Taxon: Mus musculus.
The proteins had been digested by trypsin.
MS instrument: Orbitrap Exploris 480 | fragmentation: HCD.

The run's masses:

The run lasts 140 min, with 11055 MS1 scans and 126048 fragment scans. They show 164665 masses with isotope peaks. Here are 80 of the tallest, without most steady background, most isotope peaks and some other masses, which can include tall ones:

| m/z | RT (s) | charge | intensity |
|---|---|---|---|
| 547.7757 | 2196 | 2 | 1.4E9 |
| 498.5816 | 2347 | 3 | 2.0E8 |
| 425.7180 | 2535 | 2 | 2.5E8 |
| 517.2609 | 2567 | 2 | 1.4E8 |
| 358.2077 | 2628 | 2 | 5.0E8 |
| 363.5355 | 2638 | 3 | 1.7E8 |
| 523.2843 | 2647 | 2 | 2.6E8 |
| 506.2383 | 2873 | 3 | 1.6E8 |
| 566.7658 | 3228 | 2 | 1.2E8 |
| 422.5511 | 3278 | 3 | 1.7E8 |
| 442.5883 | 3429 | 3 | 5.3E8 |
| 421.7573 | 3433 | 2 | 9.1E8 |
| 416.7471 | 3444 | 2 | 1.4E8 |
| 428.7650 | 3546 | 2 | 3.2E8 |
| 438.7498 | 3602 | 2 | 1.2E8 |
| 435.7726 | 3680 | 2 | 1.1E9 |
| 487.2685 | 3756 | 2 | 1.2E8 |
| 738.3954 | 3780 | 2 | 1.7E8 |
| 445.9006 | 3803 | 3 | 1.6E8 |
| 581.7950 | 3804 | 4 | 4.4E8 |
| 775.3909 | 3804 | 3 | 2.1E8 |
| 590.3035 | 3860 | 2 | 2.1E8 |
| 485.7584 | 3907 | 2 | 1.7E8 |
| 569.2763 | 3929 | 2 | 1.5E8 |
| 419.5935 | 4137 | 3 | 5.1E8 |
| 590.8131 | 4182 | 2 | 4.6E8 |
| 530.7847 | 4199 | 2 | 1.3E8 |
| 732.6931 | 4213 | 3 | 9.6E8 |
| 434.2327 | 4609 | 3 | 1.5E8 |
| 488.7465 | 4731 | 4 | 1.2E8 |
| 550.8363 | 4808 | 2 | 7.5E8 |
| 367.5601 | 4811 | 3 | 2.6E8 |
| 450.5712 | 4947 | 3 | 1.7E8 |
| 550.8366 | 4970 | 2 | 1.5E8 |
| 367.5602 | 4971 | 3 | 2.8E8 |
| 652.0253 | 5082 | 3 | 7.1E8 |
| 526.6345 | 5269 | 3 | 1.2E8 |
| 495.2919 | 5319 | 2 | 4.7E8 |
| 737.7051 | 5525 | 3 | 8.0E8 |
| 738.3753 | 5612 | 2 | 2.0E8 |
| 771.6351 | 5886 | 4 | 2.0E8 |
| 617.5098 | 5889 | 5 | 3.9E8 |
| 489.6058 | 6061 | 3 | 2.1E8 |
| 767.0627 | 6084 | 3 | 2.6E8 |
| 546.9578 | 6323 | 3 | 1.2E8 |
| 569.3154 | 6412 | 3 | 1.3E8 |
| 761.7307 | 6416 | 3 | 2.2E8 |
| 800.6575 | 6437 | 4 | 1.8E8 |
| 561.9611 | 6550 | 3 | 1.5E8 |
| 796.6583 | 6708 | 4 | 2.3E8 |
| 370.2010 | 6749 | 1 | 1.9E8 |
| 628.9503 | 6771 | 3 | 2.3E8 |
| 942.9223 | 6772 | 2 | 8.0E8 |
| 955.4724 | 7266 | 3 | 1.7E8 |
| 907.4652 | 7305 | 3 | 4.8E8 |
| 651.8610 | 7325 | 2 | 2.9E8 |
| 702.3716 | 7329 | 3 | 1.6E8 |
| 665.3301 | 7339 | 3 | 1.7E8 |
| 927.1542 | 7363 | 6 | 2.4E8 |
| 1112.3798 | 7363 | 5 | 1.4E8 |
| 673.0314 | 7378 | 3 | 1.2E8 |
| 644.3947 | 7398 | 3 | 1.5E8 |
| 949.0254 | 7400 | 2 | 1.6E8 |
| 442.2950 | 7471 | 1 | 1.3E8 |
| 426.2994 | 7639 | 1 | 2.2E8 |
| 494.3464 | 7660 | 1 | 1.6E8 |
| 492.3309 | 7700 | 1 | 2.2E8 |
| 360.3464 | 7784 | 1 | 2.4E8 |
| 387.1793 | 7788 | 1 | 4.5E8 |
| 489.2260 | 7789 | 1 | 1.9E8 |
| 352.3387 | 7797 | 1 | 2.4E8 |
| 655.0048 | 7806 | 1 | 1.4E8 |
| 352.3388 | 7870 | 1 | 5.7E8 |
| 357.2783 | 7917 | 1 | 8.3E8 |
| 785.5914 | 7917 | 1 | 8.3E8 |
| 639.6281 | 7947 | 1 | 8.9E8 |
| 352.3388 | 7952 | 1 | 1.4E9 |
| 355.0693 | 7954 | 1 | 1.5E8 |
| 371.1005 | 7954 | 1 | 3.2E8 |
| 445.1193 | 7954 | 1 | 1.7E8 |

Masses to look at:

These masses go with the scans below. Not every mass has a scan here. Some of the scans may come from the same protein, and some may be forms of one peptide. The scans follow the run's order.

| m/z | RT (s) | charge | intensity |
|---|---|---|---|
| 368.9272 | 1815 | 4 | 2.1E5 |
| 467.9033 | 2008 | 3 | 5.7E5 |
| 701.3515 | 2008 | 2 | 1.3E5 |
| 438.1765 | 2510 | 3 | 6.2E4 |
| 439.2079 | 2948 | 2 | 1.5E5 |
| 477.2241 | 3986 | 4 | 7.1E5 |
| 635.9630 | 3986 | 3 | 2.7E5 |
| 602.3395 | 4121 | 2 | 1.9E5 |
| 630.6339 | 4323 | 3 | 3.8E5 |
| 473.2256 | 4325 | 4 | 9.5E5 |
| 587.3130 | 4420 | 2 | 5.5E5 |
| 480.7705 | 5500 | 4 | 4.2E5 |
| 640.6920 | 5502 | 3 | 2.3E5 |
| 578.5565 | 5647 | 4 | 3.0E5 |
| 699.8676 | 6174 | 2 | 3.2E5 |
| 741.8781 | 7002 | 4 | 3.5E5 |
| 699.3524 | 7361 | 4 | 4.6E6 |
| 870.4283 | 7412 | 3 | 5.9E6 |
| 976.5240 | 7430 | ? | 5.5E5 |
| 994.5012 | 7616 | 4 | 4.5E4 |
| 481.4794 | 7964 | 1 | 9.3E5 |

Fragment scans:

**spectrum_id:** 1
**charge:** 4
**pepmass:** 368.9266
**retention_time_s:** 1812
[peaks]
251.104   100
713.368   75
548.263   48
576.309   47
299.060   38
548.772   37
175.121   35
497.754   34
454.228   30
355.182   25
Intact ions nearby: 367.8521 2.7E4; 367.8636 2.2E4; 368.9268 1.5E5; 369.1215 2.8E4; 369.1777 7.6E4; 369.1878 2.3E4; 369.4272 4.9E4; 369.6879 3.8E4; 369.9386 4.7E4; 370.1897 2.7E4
Putative IDs:
1. VDYTSGHHSISNR (high)
From: Arylsulfatase K (Arsk, Q9D2L1)
Ions assigned: y1 175.121; y8 2+ 454.228; y9 2+ 497.754; y10 2+ 548.263; y5 576.309; y6 713.368

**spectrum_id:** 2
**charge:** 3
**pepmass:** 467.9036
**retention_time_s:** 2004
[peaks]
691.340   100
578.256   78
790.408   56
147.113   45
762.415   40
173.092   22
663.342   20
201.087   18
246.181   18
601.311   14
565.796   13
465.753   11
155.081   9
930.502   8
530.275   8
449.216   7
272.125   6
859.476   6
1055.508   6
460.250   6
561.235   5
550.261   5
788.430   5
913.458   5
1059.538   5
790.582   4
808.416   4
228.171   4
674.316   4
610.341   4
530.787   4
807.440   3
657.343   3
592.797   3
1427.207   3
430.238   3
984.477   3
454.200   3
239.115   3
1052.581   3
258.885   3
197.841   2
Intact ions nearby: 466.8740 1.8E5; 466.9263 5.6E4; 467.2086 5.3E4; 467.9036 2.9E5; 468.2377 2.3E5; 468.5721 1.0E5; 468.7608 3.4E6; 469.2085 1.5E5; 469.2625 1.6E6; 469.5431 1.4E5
Putative IDs:
1. AEAAEAANRELEK (high)
From: Guanylate-binding protein 2 (Gbp2, Q9Z0E6)
Ions assigned: y1 147.113; a2 173.092; b2 201.087; b3 272.125; y7 2+ 430.238; b5-H2O 454.200; y8 2+ 465.753; y9 2+ 530.275; y10 2+ 565.796; y11-NH3 2+ 592.797; y11 2+ 601.311; y6 788.430; y7 859.476; y8 930.502; y9 1059.538

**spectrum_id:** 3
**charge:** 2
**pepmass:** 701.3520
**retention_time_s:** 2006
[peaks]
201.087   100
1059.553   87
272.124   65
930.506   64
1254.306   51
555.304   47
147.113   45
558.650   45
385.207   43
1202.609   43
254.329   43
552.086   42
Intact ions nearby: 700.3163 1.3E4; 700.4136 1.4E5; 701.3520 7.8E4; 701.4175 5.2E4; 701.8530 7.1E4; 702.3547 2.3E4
Same neutral mass as scan 2, at another charge and at about the same time. Recurring here: that scan's b2, b3, y1, y8 and y9.
Putative IDs:
1. AEAAEAANRELEK (fairly high)
From: Guanylate-binding protein 2 (Gbp2, Q9Z0E6)
Ions assigned: y1 147.113; b2 201.087; b3 272.124; y8 930.506; y9 1059.553

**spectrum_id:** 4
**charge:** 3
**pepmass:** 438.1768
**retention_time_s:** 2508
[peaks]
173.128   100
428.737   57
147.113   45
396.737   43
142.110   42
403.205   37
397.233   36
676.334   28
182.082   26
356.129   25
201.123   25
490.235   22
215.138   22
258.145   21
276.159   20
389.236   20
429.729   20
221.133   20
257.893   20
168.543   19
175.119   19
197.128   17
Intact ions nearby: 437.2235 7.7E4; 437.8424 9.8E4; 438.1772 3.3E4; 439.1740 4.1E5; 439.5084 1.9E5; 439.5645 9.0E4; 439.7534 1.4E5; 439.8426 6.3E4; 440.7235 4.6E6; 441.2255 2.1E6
Putative IDs: unassigned

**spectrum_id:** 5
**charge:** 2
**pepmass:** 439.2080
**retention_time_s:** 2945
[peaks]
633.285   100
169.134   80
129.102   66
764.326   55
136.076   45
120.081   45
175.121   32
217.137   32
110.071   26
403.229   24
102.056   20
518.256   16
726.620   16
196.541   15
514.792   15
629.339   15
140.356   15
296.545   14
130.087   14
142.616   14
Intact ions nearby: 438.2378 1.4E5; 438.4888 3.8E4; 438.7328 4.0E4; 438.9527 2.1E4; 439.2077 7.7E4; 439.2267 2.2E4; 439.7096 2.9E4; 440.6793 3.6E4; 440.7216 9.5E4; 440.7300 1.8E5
Putative IDs:
1. LMDDLDR (fairly high)
From: Protein S100-A6 (S100a6, P14069)
Ions assigned: y1 175.121; a2 217.137; y3 403.229; y4 518.256; y5 633.285; y6 764.326

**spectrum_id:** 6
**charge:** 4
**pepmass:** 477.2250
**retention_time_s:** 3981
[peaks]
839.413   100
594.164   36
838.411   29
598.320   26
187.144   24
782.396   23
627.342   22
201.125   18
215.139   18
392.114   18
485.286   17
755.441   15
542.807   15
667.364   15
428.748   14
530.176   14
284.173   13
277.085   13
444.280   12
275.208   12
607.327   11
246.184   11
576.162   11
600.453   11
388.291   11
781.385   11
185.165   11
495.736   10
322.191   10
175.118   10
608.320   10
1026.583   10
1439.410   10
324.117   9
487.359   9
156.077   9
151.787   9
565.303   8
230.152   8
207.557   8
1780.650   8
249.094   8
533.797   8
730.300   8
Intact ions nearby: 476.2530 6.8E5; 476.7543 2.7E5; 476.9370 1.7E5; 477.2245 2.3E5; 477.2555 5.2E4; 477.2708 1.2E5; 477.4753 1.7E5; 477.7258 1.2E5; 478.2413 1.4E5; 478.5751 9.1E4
Putative IDs:
1. M(+15.99)EDSDVEDLTKETLHK (high)
From: Legumain (Lgmn, O89017)
Ions assigned: a2 249.094; b2 277.085; y2 284.173; b3 392.114; y7 2+ 428.748; y8 2+ 485.286; b5-CH4SO 530.176; y9-H2O 2+ 533.797; y9 2+ 542.807; b5-H2O 576.162; b5 594.164; y10-H2O 2+ 598.320; y10 2+ 607.327; y5 627.342; y6 755.441

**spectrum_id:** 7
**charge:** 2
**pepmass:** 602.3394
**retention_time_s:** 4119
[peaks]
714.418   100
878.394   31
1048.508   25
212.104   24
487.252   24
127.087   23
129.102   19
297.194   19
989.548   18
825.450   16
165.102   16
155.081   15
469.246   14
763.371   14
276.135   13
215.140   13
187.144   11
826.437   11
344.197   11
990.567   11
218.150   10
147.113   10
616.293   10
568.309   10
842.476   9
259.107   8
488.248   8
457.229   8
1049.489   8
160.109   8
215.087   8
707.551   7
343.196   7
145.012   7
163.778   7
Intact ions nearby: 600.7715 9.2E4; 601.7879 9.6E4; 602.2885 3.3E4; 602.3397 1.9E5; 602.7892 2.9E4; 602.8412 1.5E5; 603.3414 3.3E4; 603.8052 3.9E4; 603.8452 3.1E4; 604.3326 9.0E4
Putative IDs:
1. LTFQPGSQVVK (fairly high)
From: Arylsulfatase K (Arsk, Q9D2L1)
Ions assigned: y1-H2O 129.102; y1 147.113; a2 187.144; b2 215.140; b3-H2O 344.197; int. PGSQV 469.246; int. PGSQVV 568.309; y7 714.418; y8-NH3 825.450; y8 842.476; y9 989.548

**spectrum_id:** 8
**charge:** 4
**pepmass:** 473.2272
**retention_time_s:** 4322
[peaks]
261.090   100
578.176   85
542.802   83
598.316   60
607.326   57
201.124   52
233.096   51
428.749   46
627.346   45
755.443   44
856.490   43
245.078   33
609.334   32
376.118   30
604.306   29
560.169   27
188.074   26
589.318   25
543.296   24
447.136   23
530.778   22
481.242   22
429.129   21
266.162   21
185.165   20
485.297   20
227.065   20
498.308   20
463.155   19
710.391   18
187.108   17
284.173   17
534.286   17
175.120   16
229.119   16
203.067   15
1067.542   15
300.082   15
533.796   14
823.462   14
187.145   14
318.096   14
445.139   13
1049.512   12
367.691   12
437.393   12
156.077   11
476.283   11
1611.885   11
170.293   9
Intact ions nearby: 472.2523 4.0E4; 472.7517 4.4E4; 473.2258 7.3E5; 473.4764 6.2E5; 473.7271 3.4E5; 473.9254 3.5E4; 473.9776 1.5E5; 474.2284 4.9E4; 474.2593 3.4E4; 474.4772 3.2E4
Against scan 6, this peptide measures about 15.99 Da lighter. The peaks in common include scan 6's y2, y5, y6, y7 2+, y8 2+, y9 2+ and y10 2+. Moved by the same mass: scan 6's b2 to 261.090, b3 to 376.118, b5 to 578.176.
Putative IDs:
1. MEDSDVEDLTKETLHK (high)
From: Legumain (Lgmn, O89017)
Ions assigned: int. VE-CO 201.124; int. DS 203.067; int. ED-H2O 227.065; int. VE 229.119; a2 233.096; int. ED 245.078; b2 261.090; y2-H2O 266.162; y2 284.173; int. DSD-H2O 300.082; int. DSD 318.096; b3 376.118; y7 2+ 428.749; b4-H2O 445.139; int. EDSD 447.136; b4 463.155; y8-H2O 2+ 476.283; int. ETLH 481.242; y8 2+ 485.297; y4 498.308; y9-H2O 2+ 533.796; y9-NH3 2+ 534.286; y9 2+ 542.802; b5-H2O 560.169; b5 578.176; y10-H2O 2+ 598.316; y10 2+ 607.326; y5-H2O 609.334; y5 627.346; y6 755.443; y7 856.490

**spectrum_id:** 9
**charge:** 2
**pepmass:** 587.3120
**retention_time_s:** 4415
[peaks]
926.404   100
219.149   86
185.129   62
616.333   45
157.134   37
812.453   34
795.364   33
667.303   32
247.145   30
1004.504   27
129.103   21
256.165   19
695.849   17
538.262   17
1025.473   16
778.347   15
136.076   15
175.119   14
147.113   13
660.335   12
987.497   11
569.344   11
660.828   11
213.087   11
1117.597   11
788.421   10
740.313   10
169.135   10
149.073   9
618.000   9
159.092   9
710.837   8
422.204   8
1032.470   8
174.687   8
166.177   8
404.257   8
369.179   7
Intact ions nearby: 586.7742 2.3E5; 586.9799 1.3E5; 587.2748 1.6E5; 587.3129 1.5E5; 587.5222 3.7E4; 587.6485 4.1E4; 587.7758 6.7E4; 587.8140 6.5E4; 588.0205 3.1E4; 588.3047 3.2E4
Putative IDs:
1. VFDPVPDGVTK (fairly high)
From: ATP-dependent RNA helicase A (Dhx9, O70133)
Ions assigned: y1-H2O 129.103; y1 147.113; a2 219.149; b2 247.145; int. VPDG 369.179; y6 616.333; y8 812.453
Apparently also in the isolation window: FVMQEEFSR (2+, m/z 586.77): y1 175.119; y4 538.262; y5 667.303; y6 795.364; y7 926.404; y8 1025.473

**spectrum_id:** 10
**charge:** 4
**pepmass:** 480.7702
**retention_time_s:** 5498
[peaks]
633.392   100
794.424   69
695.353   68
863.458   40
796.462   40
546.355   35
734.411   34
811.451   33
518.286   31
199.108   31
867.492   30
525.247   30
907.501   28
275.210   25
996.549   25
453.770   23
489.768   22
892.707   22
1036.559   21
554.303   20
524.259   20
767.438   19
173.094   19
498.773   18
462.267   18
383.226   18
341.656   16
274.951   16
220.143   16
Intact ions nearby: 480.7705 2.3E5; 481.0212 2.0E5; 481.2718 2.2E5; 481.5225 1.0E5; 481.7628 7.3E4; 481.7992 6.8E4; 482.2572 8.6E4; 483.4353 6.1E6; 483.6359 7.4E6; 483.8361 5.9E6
Putative IDs:
1. QLYHLGVIEAYSGLTKK (fairly high)
From: ATP-dependent RNA helicase A (Dhx9, O70133)
Ions assigned: y2 275.210; b8-H2O 2+ 453.770; y9-H2O 2+ 489.768; y9 2+ 498.773; b9-H2O 2+ 518.286; b4-H2O 524.259; b4-NH3 525.247; y5 546.355; b10-NH3 2+ 554.303; y6 633.392; b6-NH3 695.353; b7-NH3 794.424; y7 796.462; b7 811.451; y8 867.492; b8-NH3 907.501; y9 996.549; b9-NH3 1036.559

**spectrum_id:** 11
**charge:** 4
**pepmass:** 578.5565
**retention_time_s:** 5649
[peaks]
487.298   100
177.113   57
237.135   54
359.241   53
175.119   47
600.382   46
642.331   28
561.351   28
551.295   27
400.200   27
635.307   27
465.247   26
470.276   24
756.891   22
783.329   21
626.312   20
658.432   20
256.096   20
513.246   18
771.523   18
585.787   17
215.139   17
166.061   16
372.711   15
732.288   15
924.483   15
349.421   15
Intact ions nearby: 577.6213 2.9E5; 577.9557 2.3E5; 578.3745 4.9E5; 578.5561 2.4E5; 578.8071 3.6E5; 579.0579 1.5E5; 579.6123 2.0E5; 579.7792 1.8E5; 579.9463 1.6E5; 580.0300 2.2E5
Putative IDs:
1. VHYLEQQNKEIEAEIQALR (high)
From: Neurofilament medium polypeptide (Nefm, P08553)
Ions assigned: y1 175.119; b2 237.135; y3 359.241; b3 400.200; y8 2+ 465.247; y4-NH3 470.276; y4 487.298; y5 600.382; b10-H2O 2+ 626.312; b10 2+ 635.307; b5 642.331

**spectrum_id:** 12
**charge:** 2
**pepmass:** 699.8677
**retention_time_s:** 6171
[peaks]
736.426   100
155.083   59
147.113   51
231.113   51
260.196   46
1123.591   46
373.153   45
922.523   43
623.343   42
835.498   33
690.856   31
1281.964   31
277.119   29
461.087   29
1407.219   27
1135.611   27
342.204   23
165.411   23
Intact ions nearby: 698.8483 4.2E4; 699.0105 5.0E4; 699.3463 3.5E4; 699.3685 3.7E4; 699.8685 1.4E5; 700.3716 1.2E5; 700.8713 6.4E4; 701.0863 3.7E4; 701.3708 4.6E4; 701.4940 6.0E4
Putative IDs:
1. QFNSSVLSFEIK (high)
From: TRAF-interacting protein with FHA domain-containing protein A (Tifa, Q793I8)
Ions assigned: y1 147.113; y2 260.196; int. FE 277.119; b3-NH3 373.153; y5 623.343; p-H2O 2+ 690.856; y6 736.426; y7 835.498; y8 922.523; y10 1123.591

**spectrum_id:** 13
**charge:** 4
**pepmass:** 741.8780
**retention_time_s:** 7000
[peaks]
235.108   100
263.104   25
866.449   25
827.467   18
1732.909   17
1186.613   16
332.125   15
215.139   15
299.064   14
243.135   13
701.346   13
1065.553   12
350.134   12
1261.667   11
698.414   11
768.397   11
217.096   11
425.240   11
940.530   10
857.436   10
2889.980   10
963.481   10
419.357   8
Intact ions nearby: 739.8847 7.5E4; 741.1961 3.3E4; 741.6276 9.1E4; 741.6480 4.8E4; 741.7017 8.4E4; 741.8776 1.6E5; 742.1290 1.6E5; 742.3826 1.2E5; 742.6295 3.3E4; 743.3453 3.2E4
Putative IDs:
1. DFSLELEVNGKPVTSDEYLEHSLTLK with an M+1 precursor (fairly high)
From: Guanylate-binding protein 2 (Gbp2, Q9Z0E6)
Ions assigned: int. LT 215.139; a2 235.108; int. LE 243.135; b2 263.104; b3-H2O 332.125; b3 350.134; y6 698.414; y13 2+ 768.397; y7 827.467; b16-H2O 2+ 857.436; y15 2+ 866.449; y8 940.530; y19 2+ 1065.553; y21 2+ 1186.613

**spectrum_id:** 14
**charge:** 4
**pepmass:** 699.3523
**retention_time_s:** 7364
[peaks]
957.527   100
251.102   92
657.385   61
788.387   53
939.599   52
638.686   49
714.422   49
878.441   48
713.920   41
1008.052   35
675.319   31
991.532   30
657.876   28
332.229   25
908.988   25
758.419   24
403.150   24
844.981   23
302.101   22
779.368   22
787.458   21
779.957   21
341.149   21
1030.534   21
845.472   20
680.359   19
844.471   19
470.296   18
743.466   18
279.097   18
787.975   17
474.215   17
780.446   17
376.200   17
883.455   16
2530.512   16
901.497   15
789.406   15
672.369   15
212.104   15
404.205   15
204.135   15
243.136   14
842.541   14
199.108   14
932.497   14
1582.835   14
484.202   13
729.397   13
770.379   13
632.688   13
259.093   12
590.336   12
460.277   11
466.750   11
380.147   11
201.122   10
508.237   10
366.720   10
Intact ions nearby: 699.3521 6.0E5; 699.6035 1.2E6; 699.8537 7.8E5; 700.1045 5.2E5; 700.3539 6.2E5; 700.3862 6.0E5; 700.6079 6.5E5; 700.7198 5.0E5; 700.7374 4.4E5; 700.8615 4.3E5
Putative IDs:
1. DYTGEDVTPENFLAVLRGDAEAVKGK (fairly high)
From: Legumain (Lgmn, O89017)
Ions assigned: y2 204.135; a2 251.102; b2 279.097; y3 332.229; int. PEN 341.149; b3 380.147; y18 3+ 638.686; y13 2+ 657.385; y19 3+ 672.369; y14 2+ 713.920; y14 2+ isotope 714.422; y15 2+ 787.458; y16 2+ 844.471; y18 2+ 957.527; y19 2+ 1008.052

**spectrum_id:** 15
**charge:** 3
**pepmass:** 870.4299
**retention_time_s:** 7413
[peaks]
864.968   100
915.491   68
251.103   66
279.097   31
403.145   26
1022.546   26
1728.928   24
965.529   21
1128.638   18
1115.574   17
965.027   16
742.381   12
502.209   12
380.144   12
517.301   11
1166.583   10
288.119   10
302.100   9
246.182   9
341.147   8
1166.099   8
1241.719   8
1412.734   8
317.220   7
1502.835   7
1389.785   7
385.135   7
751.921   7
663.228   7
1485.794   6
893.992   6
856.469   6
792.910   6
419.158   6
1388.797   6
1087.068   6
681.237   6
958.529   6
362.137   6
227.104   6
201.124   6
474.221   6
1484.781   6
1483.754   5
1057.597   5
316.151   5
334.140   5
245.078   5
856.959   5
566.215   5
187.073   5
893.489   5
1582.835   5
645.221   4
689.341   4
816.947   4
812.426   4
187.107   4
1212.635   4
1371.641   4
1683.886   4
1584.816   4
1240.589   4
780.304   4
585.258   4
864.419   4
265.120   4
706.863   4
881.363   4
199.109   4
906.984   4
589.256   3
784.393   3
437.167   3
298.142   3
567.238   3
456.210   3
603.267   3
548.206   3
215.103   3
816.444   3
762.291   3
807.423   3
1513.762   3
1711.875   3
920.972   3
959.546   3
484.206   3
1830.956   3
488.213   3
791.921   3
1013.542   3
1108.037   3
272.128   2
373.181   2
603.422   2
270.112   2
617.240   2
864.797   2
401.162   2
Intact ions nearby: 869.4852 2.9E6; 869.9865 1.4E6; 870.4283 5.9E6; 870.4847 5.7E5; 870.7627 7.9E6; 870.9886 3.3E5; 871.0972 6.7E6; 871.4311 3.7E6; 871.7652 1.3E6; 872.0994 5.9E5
Relative to scan 14, the neutral mass is about 185.11 Da lighter. Recurring here: that scan's b2 and b3. Moved by the same mass, divided by the ion's charge: that scan's y16 2+ to 751.921 (y14 2+ here), y18 2+ to 864.968 (y16 2+ here), y19 2+ to 915.491 (y17 2+ here).
Putative IDs:
1. DYTGEDVTPENFLAVLRGDAEAVK (high)
From: Legumain (Lgmn, O89017)
Ions assigned: int. GE 187.073; int. DV-CO 187.107; int. TP 199.109; int. VT 201.124; int. DV 215.103; int. PE 227.104; int. ED 245.078; y2 246.182; a2 251.103; int. YT 265.120; b2 279.097; int. TGE 288.119; int. DVT-H2O 298.142; int. GED 302.100; int. DVT 316.151; y3 317.220; int. PEN 341.147; b3-H2O 362.137; b3 380.144; int. TGED 403.145; b4-H2O 419.158; b4 437.167; int. PENF 488.213; y5 517.301; b5-H2O 548.206; b5 566.215; b6-H2O 663.228; b6 681.237; y7 689.341; y14 2+ 751.921; b7-H2O 762.291; b7 780.304; y15 2+ 816.444; y15 2+ isotope 816.947; p-H2O 3+ 864.419; y16 2+ 864.968; b8 881.363; y17-NH3 2+ 906.984; y17 2+ 915.491; y9 958.529; y18 2+ 965.027; y18 2+ isotope 965.529; y19-H2O 2+ 1013.542; y19 2+ 1022.546; y10 1057.597; y20 2+ 1087.068; y21 2+ 1115.574; y11 1128.638; y22 2+ 1166.099; y12 1241.719; y13 1388.797; y14-NH3 1485.794; y14 1502.835; y16 1728.928

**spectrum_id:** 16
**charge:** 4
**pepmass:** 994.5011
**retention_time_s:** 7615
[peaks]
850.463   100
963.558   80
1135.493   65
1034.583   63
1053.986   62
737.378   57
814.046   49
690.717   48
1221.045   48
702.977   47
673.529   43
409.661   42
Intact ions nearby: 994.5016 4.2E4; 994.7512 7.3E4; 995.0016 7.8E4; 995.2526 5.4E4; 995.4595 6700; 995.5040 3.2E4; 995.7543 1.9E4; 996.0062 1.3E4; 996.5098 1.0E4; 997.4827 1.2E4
Putative IDs:
1. LM(+15.99)DDLDRNKDQEVNFQEYVAFLGALALIYNEALK (low)
From: Protein S100-A6 (S100a6, P14069), if the peptide is right
Ions assigned: b17 3+ 702.977; y6 737.378; b20 3+ 814.046; y7 850.463; y8 963.558; y9 1034.583; b17 2+ 1053.986; b18 2+ 1135.493

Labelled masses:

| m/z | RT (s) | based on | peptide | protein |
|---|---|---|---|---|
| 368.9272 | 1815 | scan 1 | VDYTSGHHSISNR | Arsk |
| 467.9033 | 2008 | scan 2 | AEAAEAANRELEK | Gbp2 |
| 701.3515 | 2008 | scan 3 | AEAAEAANRELEK | Gbp2 |
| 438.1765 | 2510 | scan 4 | unlabelled | - |
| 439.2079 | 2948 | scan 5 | LMDDLDR | S100a6 |
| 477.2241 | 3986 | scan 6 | M(+15.99)EDSDVEDLTKETLHK | Lgmn |
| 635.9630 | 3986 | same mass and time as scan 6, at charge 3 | M(+15.99)EDSDVEDLTKETLHK | Lgmn |
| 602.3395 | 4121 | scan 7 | LTFQPGSQVVK | Arsk |
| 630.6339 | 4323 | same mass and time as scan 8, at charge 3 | MEDSDVEDLTKETLHK | Lgmn |
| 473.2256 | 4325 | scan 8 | MEDSDVEDLTKETLHK | Lgmn |
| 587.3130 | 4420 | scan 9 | VFDPVPDGVTK | Dhx9 |
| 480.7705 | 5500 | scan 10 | QLYHLGVIEAYSGLTKK | Dhx9 |
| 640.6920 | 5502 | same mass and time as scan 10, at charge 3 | QLYHLGVIEAYSGLTKK | Dhx9 |
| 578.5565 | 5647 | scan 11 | VHYLEQQNKEIEAEIQALR | Nefm |
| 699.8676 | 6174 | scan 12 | QFNSSVLSFEIK | Tifa |
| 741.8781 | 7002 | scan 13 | DFSLELEVNGKPVTSDEYLEHSLTLK with an M+1 precursor | Gbp2 |
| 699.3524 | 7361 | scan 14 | DYTGEDVTPENFLAVLRGDAEAVKGK | Lgmn |
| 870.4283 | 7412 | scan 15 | DYTGEDVTPENFLAVLRGDAEAVK | Lgmn |
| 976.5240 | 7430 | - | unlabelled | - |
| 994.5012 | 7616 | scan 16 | LM(+15.99)DDLDRNKDQEVNFQEYVAFLGALALIYNEALK (uncertain) | S100a6, if the peptide is right |
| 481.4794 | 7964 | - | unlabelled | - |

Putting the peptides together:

- Scans 1 and 7: 2 peptides of Arylsulfatase K (Arsk, Q9D2L1). These scans cover residues 46-56 and 129-141 of its 553 residues.
- Scans 2, 3 and 13: 2 peptides of Guanylate-binding protein 2 (Gbp2, Q9Z0E6). These scans cover residues 182-207 and 494-506 of its 589 residues.
- Scans 6, 8, 14 and 15: 3 peptides of Legumain (Lgmn, O89017). These scans cover residues 104-129 and 240-255 of its 435 residues.
- Scans 9 and 10: 2 peptides of ATP-dependent RNA helicase A (Dhx9, O70133). These scans cover residues 251-267 and 700-710 of its 1380 residues.